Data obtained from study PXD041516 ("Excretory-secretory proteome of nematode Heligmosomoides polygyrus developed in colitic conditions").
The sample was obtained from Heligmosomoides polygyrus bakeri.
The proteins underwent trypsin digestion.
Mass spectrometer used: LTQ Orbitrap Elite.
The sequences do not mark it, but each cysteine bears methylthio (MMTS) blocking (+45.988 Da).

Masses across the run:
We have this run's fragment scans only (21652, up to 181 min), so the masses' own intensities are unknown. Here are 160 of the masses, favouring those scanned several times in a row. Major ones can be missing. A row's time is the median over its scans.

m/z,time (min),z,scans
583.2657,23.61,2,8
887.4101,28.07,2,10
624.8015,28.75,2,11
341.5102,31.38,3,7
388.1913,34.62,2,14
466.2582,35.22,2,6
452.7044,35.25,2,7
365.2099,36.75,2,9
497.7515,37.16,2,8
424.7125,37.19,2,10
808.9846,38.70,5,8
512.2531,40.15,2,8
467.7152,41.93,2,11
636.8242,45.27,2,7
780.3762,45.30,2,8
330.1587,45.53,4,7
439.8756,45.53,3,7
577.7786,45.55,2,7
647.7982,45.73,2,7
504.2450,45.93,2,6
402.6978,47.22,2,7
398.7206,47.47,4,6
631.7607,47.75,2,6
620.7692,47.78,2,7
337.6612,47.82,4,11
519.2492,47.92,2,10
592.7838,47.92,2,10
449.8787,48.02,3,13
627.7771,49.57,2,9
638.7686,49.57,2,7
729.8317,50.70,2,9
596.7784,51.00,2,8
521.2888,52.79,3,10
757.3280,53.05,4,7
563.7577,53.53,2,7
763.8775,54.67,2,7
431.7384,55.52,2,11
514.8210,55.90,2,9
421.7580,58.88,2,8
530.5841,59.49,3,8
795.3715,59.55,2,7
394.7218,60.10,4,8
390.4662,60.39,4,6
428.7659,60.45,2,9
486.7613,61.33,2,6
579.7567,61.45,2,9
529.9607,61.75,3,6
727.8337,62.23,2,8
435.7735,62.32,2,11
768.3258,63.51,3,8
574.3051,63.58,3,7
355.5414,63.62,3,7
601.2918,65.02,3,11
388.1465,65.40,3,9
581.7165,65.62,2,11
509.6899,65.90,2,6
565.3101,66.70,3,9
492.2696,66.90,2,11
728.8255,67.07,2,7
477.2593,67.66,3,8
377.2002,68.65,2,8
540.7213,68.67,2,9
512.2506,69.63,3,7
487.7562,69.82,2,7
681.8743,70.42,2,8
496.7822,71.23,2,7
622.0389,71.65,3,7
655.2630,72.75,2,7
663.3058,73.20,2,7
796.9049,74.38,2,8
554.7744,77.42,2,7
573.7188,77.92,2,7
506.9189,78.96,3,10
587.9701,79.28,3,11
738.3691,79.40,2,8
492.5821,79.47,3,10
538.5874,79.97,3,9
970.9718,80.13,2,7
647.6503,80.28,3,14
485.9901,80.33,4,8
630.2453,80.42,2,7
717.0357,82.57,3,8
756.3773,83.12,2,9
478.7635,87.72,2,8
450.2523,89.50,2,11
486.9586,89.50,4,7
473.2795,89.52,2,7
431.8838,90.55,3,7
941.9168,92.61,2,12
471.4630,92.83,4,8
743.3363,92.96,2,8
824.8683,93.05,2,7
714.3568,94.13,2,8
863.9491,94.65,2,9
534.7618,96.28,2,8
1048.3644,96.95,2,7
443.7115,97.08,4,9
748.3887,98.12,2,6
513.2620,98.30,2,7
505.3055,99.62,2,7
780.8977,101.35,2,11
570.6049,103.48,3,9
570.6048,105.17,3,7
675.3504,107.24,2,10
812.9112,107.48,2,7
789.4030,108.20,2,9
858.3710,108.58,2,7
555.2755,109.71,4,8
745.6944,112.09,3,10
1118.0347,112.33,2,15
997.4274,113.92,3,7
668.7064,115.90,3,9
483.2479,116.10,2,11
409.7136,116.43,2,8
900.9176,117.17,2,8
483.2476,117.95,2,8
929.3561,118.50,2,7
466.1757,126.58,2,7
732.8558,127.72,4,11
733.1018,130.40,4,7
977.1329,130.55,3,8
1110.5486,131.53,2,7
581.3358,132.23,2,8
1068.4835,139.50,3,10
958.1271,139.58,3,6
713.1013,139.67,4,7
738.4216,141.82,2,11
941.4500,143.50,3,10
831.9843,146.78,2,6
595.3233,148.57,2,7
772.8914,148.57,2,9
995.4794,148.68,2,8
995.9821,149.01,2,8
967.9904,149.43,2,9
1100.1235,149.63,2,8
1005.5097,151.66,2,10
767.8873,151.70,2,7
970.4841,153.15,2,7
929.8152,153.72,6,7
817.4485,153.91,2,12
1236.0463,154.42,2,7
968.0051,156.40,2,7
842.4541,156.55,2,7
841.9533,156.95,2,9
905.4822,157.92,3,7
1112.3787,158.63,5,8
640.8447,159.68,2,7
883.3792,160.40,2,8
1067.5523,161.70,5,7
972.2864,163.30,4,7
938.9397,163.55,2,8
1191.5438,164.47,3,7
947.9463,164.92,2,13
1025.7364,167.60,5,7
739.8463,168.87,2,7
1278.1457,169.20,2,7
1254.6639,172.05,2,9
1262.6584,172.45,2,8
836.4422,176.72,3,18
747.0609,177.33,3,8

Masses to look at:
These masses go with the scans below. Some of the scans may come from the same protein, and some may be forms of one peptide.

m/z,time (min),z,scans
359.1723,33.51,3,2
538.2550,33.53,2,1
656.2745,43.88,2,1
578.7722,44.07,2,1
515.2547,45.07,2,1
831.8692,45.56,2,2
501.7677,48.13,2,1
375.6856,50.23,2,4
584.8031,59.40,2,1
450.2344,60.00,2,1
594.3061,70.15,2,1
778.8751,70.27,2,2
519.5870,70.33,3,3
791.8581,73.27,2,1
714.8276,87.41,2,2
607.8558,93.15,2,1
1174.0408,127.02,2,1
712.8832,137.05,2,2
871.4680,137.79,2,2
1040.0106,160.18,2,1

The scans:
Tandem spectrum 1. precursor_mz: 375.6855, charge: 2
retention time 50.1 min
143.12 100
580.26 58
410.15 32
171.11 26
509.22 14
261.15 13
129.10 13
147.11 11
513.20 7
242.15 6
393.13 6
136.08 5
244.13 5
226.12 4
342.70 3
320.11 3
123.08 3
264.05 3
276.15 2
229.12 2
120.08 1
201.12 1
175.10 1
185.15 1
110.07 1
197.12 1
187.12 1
Fragment ions:
ion	m/z
y1	147.11
y2	261.15
y3	410.15
y4	509.22
y5	580.26
b2	171.11
b3	242.15
y1-H2O	129.10
y2-NH3	244.13
y3-NH3	393.13
a2	143.12
int(CN)	264.05
Candidate: GIAVCNK
Certainty: near certain, 99%
Competing matches: none in contention

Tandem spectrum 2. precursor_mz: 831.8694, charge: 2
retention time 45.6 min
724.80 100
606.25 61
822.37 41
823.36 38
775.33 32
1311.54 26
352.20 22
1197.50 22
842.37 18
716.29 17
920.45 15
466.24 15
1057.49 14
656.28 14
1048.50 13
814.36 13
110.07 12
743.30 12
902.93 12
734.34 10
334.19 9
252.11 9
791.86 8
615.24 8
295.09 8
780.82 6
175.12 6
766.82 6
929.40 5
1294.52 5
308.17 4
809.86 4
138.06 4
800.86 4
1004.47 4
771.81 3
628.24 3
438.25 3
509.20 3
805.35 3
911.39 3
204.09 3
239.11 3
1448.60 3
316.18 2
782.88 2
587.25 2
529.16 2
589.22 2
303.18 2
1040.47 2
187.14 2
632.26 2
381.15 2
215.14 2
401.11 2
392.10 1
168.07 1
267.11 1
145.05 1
Fragment ions:
ion	m/z
y1	175.12
y2	303.18
y4	509.20
y5	606.25
y6	734.34
y8	920.45
y9	1048.50
y10	1197.50
y11	1311.54
y11++	656.28
y12	1448.60
y12++	724.80
y13++	775.33
b2	215.14
b3	352.20
b4	466.24
b5	615.24
b6	743.30
b7	842.37
b8	929.40
b9	1057.49
y5-NH3	589.22
y11-NH3	1294.52
y12-NH3++	716.29
y13-NH3++	766.82
b3-H2O	334.19
b8-H2O	911.39
b9-NH3	1040.47
a2	187.14
a4	438.25
a5	587.25
p-NH3++	823.36
int(TH)	239.11
int(HN)	252.11
int(NCQ)	392.10
int(HNC)	401.11
int(HNCQ)	529.16
H immonium	110.07
Candidate: LTHNCQVSKPGCQR
Certainty: near certain, 99%
Competing matches: none in contention

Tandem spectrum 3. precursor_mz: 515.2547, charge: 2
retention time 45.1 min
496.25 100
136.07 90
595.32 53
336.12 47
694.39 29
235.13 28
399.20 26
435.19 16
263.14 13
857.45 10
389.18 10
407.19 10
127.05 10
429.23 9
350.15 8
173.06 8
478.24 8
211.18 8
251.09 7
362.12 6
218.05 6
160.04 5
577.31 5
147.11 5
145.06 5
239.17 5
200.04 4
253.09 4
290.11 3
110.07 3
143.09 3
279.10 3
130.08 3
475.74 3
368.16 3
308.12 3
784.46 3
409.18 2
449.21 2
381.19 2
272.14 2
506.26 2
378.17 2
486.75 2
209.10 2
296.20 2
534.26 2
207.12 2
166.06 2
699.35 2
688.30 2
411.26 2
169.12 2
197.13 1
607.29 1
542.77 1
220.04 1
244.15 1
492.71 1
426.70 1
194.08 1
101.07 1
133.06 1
Fragment ions:
ion	m/z
y1	147.11
y3	399.20
y4	496.25
y5	595.32
y6	694.39
y7	857.45
y7++	429.23
y8++	486.75
b2	173.06
b3	336.12
b4	435.19
b5	534.26
y3-H2O	381.19
y4-H2O	478.24
y5-H2O	577.31
a2	145.06
a3	308.12
a4	407.19
a5	506.26
int(VP)	197.13
int(HD)	253.09
int(YV)	263.14
int(DY)	279.10
int(VVP)	296.20
int(PHD)	350.15
int(DYV)	378.17
int(VPHD)	449.21
H immonium	110.07
Y immonium	136.07
Candidate: GDYVVPHDK
Certainty: near certain, 99%
Competing matches: none in contention

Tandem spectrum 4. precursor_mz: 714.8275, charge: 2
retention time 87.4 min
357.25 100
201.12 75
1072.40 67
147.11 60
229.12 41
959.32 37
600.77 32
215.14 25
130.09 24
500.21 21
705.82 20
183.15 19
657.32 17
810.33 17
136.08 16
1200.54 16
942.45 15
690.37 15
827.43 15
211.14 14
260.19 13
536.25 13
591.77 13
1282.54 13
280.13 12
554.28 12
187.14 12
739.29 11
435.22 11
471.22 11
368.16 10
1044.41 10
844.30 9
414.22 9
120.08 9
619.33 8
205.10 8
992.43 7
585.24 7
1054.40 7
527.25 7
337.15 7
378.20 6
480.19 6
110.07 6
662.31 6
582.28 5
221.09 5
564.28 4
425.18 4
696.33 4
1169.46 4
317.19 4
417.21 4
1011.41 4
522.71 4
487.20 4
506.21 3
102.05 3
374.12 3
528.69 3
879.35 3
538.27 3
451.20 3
Fragment ions:
ion	m/z
y1	147.11
y2	260.19
y3	357.25
y5	619.33
y6	690.37
y7	827.43
y7++	414.22
y8	942.45
y9++	536.25
y10	1200.54
y10++	600.77
y11++	657.32
b2	229.12
b4	487.20
b6	739.29
b7	810.33
b8	959.32
b9	1072.40
b10	1169.46
b10++	585.24
b11	1282.54
y1-NH3	130.09
y9-H2O++	527.25
y10-H2O++	591.77
b9-H2O	1054.40
a2	201.12
a9	1044.41
p-H2O++	705.82
int(IP)	211.14
int(EED)	374.12
E immonium	102.05
H immonium	110.07
Candidate: DLEEDHACIPIK
Certainty: near certain, 99%
Competing matches: none in contention

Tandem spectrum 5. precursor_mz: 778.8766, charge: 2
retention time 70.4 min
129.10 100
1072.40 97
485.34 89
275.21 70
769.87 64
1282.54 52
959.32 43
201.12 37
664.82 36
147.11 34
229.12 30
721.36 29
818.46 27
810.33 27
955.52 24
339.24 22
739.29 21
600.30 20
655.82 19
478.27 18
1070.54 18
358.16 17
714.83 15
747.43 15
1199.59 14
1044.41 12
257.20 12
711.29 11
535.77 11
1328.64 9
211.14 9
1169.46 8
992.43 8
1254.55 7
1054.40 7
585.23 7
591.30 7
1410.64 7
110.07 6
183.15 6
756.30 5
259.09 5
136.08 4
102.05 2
Relative to scan 4, this peptide measures about 128.10 Da heavier. Shared peaks include that scan's b6, b7, b8, b9, b10, b10++, b11 and y1. Shifted by that mass, divided by the ion's charge: that scan's y3 to 485.34 (y4 here), y5 to 747.43 (y6 here), y6 to 818.46 (y7 here), y7 to 955.52 (y8 here), y7++ to 478.27 (y8++ here).
Fragment ions:
ion	m/z
y1	147.11
y2	275.21
y4	485.34
y6	747.43
y7	818.46
y8	955.52
y8++	478.27
y9	1070.54
y9++	535.77
y10	1199.59
y10++	600.30
y11	1328.64
y11++	664.82
y12++	721.36
b2	229.12
b3	358.16
b6	739.29
b7	810.33
b8	959.32
b9	1072.40
b10	1169.46
b10++	585.23
b11	1282.54
b12	1410.64
y1-H2O	129.10
y2-H2O	257.20
y10-H2O++	591.30
y11-H2O++	655.82
b9-H2O	1054.40
a2	201.12
a6	711.29
a9	1044.41
a11	1254.55
p-H2O++	769.87
int(IP-CO)	183.15
int(IP)	211.14
int(EE)	259.09
int(PIK)	339.24
E immonium	102.05
H immonium	110.07
Candidate: DLEEDHACIPIKK
Certainty: near certain, 99%
Competing matches: none in contention

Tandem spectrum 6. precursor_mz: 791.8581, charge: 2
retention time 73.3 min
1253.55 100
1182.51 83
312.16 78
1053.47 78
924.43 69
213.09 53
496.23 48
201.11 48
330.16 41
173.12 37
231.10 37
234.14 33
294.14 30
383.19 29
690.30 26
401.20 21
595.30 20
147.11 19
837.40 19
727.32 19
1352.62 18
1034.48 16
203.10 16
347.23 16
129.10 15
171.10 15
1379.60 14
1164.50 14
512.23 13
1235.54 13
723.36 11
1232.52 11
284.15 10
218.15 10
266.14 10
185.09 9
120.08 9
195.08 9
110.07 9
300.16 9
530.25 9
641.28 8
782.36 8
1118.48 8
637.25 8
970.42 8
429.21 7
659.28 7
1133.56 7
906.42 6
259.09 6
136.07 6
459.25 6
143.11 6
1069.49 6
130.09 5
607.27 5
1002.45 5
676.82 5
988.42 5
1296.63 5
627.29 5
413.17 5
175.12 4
Fragment ions:
ion	m/z
y1	147.11
y2	234.14
y3	347.23
y4	496.23
y5	595.30
y6	723.36
y7	837.40
y8	924.43
y9	1053.47
y10	1182.51
y11	1253.55
y12	1352.62
y12++	676.82
y13++	727.32
b2	231.10
b3	330.16
b4	401.20
b5	530.25
b6	659.28
b9	988.42
y1-NH3	130.09
y8-H2O	906.42
y10-H2O	1164.50
y11-H2O	1235.54
b2-H2O	213.09
b3-H2O	312.16
b4-H2O	383.19
b5-H2O	512.23
b6-H2O	641.28
b9-H2O	970.42
b10-H2O	1069.49
a2	203.10
int(EE)	259.09
int(VAE)	300.16
int(SNQV)	429.21
Candidate: ETVAEESNQVCLSK
Certainty: near certain, 99%
Competing matches: none in contention

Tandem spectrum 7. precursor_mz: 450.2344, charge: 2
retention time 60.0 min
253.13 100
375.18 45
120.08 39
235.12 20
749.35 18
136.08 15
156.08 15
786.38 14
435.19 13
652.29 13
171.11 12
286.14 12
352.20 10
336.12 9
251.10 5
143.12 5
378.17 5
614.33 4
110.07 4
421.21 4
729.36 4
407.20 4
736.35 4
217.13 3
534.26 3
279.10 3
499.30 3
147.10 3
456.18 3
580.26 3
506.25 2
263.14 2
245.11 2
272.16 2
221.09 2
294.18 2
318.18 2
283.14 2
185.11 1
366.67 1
Fragment ions:
ion	m/z
y1	156.08
y2	253.13
y3	352.20
y5	614.33
y6	729.36
y7	786.38
b2	171.11
b3	286.14
y2-H2O	235.12
a2	143.12
int(DY-CO)	251.10
int(DY)	279.10
int(GDY)	336.12
int(DYV)	378.17
int(GDYV)	435.19
H immonium	110.07
Y immonium	136.08
Candidate: IGDYVVPH
Certainty: near certain, 99%
Competing matches: none in contention

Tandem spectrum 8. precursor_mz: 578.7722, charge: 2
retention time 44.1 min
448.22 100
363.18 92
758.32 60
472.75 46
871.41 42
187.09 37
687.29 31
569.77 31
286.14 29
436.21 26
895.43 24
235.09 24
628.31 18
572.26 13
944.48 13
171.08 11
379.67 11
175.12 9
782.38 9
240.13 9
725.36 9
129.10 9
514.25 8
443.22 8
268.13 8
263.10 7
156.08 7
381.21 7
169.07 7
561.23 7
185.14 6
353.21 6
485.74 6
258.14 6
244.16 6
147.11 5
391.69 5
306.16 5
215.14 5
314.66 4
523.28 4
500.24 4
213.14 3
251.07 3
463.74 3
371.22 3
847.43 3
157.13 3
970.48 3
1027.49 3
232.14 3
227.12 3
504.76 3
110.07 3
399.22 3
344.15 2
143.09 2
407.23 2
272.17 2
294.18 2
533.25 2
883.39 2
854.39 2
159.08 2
Fragment ions:
ion	m/z
y1	175.12
y2	306.16
y3	443.22
y4	572.26
y5	687.29
y5++	344.15
y6	758.32
y6++	379.67
y7	871.41
y7++	436.21
y8	970.48
y8++	485.74
y9	1027.49
y9++	514.25
b3	286.14
b4	399.22
y7-NH3	854.39
b3-H2O	268.13
a2	159.08
a3	258.14
p-H2O++	569.77
H immonium	110.07
Candidate: EGVLADEHMR
Certainty: near certain, 99%
Competing matches: none in contention

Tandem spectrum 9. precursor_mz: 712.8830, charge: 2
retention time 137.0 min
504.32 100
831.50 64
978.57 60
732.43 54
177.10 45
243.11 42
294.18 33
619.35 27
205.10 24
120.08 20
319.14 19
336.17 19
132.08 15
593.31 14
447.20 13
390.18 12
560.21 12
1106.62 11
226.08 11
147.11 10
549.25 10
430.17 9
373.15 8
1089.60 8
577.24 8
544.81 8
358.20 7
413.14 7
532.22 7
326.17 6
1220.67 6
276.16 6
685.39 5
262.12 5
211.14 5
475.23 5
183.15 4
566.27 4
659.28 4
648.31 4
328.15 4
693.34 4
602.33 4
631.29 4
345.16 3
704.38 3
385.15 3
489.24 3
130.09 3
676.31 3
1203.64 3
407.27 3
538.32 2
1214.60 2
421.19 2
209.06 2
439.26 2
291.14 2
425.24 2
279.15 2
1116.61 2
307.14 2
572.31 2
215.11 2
Fragment ions:
ion	m/z
y1	147.11
y2	294.18
y3	407.27
y4	504.32
y5	619.35
y6	732.43
y7	831.50
y8	978.57
y9	1106.62
y10	1220.67
b2	205.10
b3	319.14
b4	447.20
b6	693.34
y1-NH3	130.09
y6-NH3++	358.20
y9-NH3	1089.60
y9-H2O++	544.81
y10-NH3	1203.64
b4-NH3	430.17
b5-NH3	577.24
b6-NH3	676.31
a2	177.10
p-NH3++	704.38
int(PI)	211.14
int(NQ)	243.11
int(FN)	262.12
int(LDP)	326.17
int(FNQ)	390.18
int(VLDP)	425.24
int(NQFV)	489.24
F immonium	120.08
Candidate: GFNQFVLDPIFK
Certainty: near certain, 99%
Competing matches: none in contention

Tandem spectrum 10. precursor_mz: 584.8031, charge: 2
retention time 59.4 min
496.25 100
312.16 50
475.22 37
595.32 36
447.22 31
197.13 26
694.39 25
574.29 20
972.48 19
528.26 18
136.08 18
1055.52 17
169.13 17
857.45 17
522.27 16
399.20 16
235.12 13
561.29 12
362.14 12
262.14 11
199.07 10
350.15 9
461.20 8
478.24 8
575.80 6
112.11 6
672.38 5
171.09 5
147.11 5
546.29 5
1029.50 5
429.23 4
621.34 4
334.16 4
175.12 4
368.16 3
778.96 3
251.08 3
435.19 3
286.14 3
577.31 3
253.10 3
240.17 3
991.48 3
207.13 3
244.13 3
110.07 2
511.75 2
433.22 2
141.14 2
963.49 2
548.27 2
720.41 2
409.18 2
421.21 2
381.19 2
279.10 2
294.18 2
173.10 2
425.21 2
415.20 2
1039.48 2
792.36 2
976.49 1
Against scan 3, the neutral mass is about 139.10 Da heavier. The peaks in common include scan 3's y1, y3, y4, y5, y6, y7 and y7++. Shifted by that mass: that scan's b2 to 312.16 (b3 here), b3 to 475.22 (b4 here), b4 to 574.29 (b5 here).
Fragment ions:
ion	m/z
y1	147.11
y2	262.14
y3	399.20
y4	496.25
y5	595.32
y6	694.39
y7	857.45
y7++	429.23
y8	972.48
y9	1029.50
b2	197.13
b3	312.16
b4	475.22
b5	574.29
b9++	511.75
y3-H2O	381.19
y4-H2O	478.24
y5-H2O	577.31
a2	169.13
a4	447.22
a5	546.29
p-H2O++	575.80
int(HD)	253.10
int(DY)	279.10
int(PHD)	350.15
int(GDYV)	435.19
H immonium	110.07
Y immonium	136.08
Candidate: [+26.0157]-IGDYVVPHDK
Certainty: very likely, 85%
Competing matches: none in contention

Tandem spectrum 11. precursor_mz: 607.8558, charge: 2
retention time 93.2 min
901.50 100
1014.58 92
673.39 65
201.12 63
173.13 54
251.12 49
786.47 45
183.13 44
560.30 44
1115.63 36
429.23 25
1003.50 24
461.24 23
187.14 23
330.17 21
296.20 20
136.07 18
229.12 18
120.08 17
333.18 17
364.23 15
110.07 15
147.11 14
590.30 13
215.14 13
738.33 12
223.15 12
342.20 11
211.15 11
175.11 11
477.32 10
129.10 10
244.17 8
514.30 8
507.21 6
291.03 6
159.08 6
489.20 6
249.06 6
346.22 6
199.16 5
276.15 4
Fragment ions:
ion	m/z
y1	147.11
y3	333.18
y4	461.24
y5	560.30
y6	673.39
y7	786.47
y8	901.50
y9	1014.58
y10	1115.63
b2	201.12
b3-H2O	296.20
a2	173.13
int(TLD)	330.17
int(LDI)	342.20
Candidate: VTLDIIVQGEK
Certainty: near certain, 99%
Competing matches: none in contention

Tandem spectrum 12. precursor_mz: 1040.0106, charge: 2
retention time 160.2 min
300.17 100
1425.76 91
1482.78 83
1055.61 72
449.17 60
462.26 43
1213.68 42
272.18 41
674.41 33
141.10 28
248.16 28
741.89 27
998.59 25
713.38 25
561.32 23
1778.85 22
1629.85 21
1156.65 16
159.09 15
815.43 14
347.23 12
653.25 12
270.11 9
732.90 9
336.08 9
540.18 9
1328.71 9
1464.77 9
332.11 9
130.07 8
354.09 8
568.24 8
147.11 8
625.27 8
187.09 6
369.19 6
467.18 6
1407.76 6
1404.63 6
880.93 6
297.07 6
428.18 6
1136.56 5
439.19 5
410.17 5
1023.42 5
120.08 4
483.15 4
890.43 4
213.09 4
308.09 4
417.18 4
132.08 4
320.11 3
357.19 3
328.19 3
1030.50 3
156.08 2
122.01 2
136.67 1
Fragment ions:
ion	m/z
y1	147.11
y2	248.16
y3	347.23
y4	462.26
y5	561.32
y6	674.41
y9	998.59
y10	1055.61
y11	1156.65
y12	1213.68
y13	1328.71
y14	1425.76
y14++	713.38
y15	1482.78
y15++	741.89
y16	1629.85
y16++	815.43
y17	1778.85
b2	300.17
b3	449.17
b5	653.25
y14-H2O	1407.76
y15-H2O	1464.77
y17-H2O++	880.93
a2	272.18
a5	625.27
p-H2O++	1030.50
int(PD)	213.09
int(GPD)	270.11
int(CF)	297.07
int(WC-CO)	308.09
int(LVD)	328.19
int(WC)	336.08
int(CFG)	354.09
int(FGPD)	417.18
int(PDGTG)	428.18
int(WCF)	483.15
int(WCFG)	540.18
F immonium	120.08
W immonium	159.09
Candidate: IWCFGPDGTGPNILVDVTK as its M+1 isotope
Certainty: near certain, 99%
Competing matches: none in contention

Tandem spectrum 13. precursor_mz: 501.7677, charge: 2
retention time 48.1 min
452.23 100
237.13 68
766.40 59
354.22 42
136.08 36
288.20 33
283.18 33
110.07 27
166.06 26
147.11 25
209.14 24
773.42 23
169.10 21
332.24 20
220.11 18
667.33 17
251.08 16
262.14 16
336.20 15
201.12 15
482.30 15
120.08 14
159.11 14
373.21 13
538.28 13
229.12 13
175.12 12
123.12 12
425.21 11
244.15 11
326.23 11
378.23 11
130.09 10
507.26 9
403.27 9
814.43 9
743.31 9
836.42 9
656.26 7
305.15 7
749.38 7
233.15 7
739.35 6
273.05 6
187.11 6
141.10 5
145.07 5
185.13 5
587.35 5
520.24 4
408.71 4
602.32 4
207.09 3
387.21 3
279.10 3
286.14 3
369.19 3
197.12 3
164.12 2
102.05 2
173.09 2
Fragment ions:
ion	m/z
y1	147.11
y2	262.14
y4	538.28
y5	667.33
y6	766.40
y7++	452.23
b2	237.13
y1-NH3	130.09
a2	209.14
int(VE-CO)	201.12
int(VE)	229.12
int(YD)	279.10
E immonium	102.05
H immonium	110.07
Y immonium	136.08
Candidate: VHVELYDK
Certainty: near certain, 99%
Competing matches: none in contention

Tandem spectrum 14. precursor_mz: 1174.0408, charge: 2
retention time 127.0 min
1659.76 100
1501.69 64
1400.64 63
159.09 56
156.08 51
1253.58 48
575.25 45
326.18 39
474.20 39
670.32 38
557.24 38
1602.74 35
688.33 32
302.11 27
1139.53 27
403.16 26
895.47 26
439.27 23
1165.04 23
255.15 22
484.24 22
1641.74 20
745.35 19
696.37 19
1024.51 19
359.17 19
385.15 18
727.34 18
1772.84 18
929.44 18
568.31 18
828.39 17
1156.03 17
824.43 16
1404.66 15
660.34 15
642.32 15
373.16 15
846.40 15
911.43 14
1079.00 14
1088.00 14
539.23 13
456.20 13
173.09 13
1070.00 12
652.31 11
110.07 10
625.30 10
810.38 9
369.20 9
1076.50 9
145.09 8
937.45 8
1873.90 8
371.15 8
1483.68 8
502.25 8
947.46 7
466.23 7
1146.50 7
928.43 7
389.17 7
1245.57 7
Fragment ions: nothing assigned
Candidate: none found

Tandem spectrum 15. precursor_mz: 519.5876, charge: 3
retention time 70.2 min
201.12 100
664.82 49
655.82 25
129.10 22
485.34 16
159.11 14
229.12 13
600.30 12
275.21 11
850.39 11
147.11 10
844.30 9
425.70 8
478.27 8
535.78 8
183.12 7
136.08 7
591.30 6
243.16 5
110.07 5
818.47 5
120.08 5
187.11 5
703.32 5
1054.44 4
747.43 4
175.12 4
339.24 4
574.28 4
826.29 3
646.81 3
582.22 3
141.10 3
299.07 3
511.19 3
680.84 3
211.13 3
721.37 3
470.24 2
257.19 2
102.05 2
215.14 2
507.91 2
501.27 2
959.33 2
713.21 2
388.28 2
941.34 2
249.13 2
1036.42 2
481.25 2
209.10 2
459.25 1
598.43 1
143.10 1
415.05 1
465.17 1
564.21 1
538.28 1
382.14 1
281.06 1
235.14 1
The same neutral mass as scan 5, in a different charge state and at about the same time. Recurring here: that scan's y4, y6, y7, y8++, y9++, y10++, y11++ and y12++.
Fragment ions:
ion	m/z
y1	147.11
y2	275.21
y4	485.34
y5	598.43
y6	747.43
y7	818.47
y8++	478.27
y9++	535.78
y10++	600.30
y11++	664.82
y12++	721.37
y12+++	481.25
b2	229.12
b8	959.33
y1-H2O	129.10
y10-H2O++	591.30
y11-H2O++	655.82
a2	201.12
int(HA)	209.10
int(PIK)	339.24
E immonium	102.05
H immonium	110.07
Candidate: DLEEDHACIPIKK
Certainty: near certain, 99%
Competing matches: none in contention

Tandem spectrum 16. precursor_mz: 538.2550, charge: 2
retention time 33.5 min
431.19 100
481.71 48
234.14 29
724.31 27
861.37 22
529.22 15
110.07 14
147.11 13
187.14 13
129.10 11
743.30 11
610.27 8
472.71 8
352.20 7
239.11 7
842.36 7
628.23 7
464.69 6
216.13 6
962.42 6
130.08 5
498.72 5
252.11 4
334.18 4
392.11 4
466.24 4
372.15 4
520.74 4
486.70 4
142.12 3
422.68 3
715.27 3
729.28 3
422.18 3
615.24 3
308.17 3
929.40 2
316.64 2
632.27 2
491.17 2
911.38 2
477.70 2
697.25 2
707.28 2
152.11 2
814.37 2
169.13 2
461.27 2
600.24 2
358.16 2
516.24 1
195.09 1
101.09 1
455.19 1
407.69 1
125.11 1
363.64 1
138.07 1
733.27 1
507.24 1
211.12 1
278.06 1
Relative to scan 2, this peptide measures about 587.23 Da lighter. Recurring here: scan 2's b3, b4, b5, b6, b7 and b8. Moved by the same mass: scan 2's y6 to 147.11 (y1 here), y9 to 461.27 (y4 here), y10 to 610.27 (y5 here), y11 to 724.31 (y6 here), y12 to 861.37 (y7 here).
Fragment ions:
ion	m/z
y1	147.11
y2	234.14
y4	461.27
y5	610.27
y6	724.31
y7	861.37
y7++	431.19
y8	962.42
y8++	481.71
b3	352.20
b4	466.24
b5	615.24
b6	743.30
b6++	372.15
b7	842.36
b8	929.40
y1-H2O	129.10
y1-NH3	130.08
y2-H2O	216.13
y6-NH3	707.28
y7-H2O++	422.18
y7-NH3++	422.68
y8-H2O++	472.71
b6-NH3++	363.64
b8-H2O	911.38
a2	187.14
a7	814.37
int(TH-CO)	211.12
int(TH)	239.11
int(HN)	252.11
int(CQ)	278.06
int(NCQ)	392.11
int(NCQV)	491.17
H immonium	110.07
Candidate: LTHNCQVSK
Certainty: near certain, 99%
Competing matches: none in contention

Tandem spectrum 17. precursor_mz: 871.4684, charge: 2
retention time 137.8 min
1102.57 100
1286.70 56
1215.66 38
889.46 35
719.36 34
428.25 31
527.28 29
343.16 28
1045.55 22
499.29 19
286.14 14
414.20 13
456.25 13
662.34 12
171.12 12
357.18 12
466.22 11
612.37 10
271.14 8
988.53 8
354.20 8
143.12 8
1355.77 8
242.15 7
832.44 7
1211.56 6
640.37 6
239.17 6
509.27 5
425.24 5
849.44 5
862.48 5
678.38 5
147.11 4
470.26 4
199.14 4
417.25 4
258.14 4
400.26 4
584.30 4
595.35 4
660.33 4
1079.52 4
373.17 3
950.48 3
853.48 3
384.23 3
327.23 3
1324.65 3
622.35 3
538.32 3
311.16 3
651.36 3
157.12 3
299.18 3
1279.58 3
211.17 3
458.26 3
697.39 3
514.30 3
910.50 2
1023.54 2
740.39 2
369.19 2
Fragment ions:
ion	m/z
y1	147.11
y4	466.22
y6	662.34
y7	719.36
y8	832.44
y9	889.46
y10	988.53
y11	1045.55
y12	1102.57
y13	1215.66
y14	1286.70
b3	286.14
b4	343.16
b5	456.25
b6	527.28
b7	640.37
b8	697.39
b10	853.48
b11	910.50
b6-H2O	509.27
b7-H2O	622.35
a2	143.12
a3	258.14
a5	428.25
a6	499.29
a7	612.37
int(GIA)	242.15
int(GGVG)	271.14
int(DGIA)	357.18
Candidate: GLDGIAIGGVGIGPVGCIK
Certainty: near certain, 99%
Competing matches: none in contention
Probable second peptide in the scan: VVFALMETPLDYDVK (2+), giving b2 199.14, b4 417.25, y7 849.44, y8 950.48, y9 1079.52

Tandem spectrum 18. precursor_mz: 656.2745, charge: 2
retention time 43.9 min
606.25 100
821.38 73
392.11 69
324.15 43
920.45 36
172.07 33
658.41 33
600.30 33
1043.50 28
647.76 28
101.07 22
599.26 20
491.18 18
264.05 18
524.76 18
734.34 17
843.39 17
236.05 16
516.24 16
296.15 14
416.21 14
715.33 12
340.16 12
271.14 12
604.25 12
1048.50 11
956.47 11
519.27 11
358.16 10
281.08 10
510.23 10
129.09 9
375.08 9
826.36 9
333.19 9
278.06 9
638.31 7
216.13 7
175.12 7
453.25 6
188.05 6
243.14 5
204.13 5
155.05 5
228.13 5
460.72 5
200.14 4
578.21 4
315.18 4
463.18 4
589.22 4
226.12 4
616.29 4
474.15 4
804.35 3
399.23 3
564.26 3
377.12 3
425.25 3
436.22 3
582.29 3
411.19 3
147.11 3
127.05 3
Compared with scan 2, this peptide measures about 351.19 Da lighter. Shared peaks include that scan's y1, y5, y6, y8 and y9. Moved by the same mass: scan 2's b5 to 264.05 (b2 here), b6 to 392.11 (b3 here), b7 to 491.18 (b4 here), b8 to 578.21 (b5 here).
Fragment ions:
ion	m/z
y1	175.12
y5	606.25
y6	734.34
y7	821.38
y7++	411.19
y8	920.45
y8++	460.72
y9	1048.50
y9++	524.76
y10++	599.26
b2	264.05
b3	392.11
b4	491.18
b5	578.21
y5-NH3	589.22
y7-NH3	804.35
y9-NH3++	516.24
b3-NH3	375.08
b4-NH3	474.15
a2	236.05
a4	463.18
p-NH3++	647.76
int(QV-CO)	200.14
int(QV)	228.13
int(CQ)	278.06
Q immonium	101.07
Candidate: NCQVSKPGCQR
Certainty: near certain, 99%
Competing matches: none in contention

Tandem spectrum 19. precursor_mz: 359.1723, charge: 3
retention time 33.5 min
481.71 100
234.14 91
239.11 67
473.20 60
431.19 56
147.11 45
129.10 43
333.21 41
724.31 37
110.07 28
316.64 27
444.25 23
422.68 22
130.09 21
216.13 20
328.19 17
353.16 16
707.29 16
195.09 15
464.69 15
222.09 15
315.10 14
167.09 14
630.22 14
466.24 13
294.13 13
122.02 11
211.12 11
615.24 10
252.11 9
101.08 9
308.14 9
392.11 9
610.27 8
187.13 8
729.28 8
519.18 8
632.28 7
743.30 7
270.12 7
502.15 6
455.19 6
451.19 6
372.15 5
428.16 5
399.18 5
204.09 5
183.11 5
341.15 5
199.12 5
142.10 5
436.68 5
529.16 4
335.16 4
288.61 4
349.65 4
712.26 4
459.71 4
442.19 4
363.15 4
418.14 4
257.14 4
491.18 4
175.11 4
The same neutral mass as scan 16, at another charge and at about the same time. The peaks in common include that scan's b6, b6++, y1, y2, y5, y6, y7++ and y8++.
Fragment ions:
ion	m/z
y1	147.11
y2	234.14
y3	333.21
y5	610.27
y6	724.31
y7++	431.19
y8++	481.71
b4	466.24
b5	615.24
b6	743.30
b6++	372.15
y1-NH3	130.09
y2-H2O	216.13
y4-NH3	444.25
y6-NH3	707.29
y7-NH3++	422.68
y8-NH3++	473.20
b6-H2O++	363.15
p-H2O+++	353.16
int(TH-CO)	211.12
int(TH)	239.11
int(HN)	252.11
int(NCQ)	392.11
int(NCQV)	491.18
int(THNC)	502.15
int(HNCQ)	529.16
H immonium	110.07
Candidate: LTHNCQVSK
Certainty: near certain, 99%
Competing matches: none in contention

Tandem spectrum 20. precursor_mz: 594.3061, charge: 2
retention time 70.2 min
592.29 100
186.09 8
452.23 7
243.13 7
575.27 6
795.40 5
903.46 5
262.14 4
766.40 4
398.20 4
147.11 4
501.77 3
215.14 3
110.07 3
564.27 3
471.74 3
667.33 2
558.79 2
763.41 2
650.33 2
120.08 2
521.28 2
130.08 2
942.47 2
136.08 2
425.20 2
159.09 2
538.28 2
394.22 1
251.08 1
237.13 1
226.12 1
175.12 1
Against scan 13, this peptide measures about 185.08 Da heavier. The peaks in common include scan 13's y1, y2, y4, y5, y6 and y7++.
Fragment ions:
ion	m/z
y1	147.11
y2	262.14
y3	425.20
y4	538.28
y5	667.33
y6	766.40
y7	903.46
y7++	452.23
y8++	501.77
y9++	558.79
b2	186.09
b5	521.28
b6	650.33
b7	763.41
H immonium	110.07
Y immonium	136.08
Candidate: ANVHVELYDK
Certainty: near certain, 99%
Competing matches: none in contention

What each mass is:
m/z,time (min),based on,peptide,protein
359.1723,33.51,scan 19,LTHNCQVSK,Transthyretin-like family protein (A0A183FP04)
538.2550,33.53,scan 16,LTHNCQVSK,Transthyretin-like family protein (A0A183FP04)
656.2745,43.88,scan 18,NCQVSKPGCQR,Transthyretin-like family protein (A0A183FP04)
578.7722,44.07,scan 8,EGVLADEHMR,Tr-type G domain-containing protein (A0A183FR02)
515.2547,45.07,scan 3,GDYVVPHDK,Transthyretin-like family protein (A0A183FP04)
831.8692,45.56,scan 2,LTHNCQVSKPGCQR,Transthyretin-like family protein (A0A183FP04)
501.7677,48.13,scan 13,VHVELYDK,Transthyretin-like family protein (A0A183FP04)
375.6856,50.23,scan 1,GIAVCNK,Transthyretin-like family protein (A0A183FP04)
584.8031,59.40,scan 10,[+26.0157]-IGDYVVPHDK,Transthyretin-like family protein (A0A183FP04)
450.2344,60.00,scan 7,IGDYVVPH,Transthyretin-like family protein (A0A183FP04)
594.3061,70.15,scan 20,ANVHVELYDK,Transthyretin-like family protein (A0A183FP04)
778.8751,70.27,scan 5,DLEEDHACIPIKK,Tr-type G domain-containing protein (A0A183FR02)
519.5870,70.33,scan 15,DLEEDHACIPIKK,Tr-type G domain-containing protein (A0A183FR02)
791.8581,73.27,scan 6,ETVAEESNQVCLSK,Tr-type G domain-containing protein (A0A183FR02)
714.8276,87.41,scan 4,DLEEDHACIPIK,Tr-type G domain-containing protein (A0A183FR02)
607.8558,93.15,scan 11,VTLDIIVQGEK,Transthyretin-like family protein (A0A183FP04)
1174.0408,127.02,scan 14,unknown,-
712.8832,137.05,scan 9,GFNQFVLDPIFK,Tr-type G domain-containing protein (A0A183FR02)
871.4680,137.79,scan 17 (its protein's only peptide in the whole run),GLDGIAIGGVGIGPVGCIK,Col_cuticle_N domain-containing protein (A0A183GEC9) (rests on one peptide)
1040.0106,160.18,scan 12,IWCFGPDGTGPNILVDVTK as its M+1 isotope,Tr-type G domain-containing protein (A0A183FR02)

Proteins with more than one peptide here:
- Scans 1, 2, 3, 7, 10, 11, 13, 16, 18, 19 and 20: 10 peptides of Transthyretin-like family protein (HPBE_LOCUS9296, A0A183FP04). These scans cover residues 28-34, 38-47, 85-108 and 118-128 of its 131 residues.
- Scans 4, 5, 6, 8, 9, 12 and 15: 6 peptides of Tr-type G domain-containing protein (HPBE_LOCUS10213, A0A183FR02). These scans cover residues 282-293, 554-566, 575-588, 643-661 and 683-692 of its 852 residues.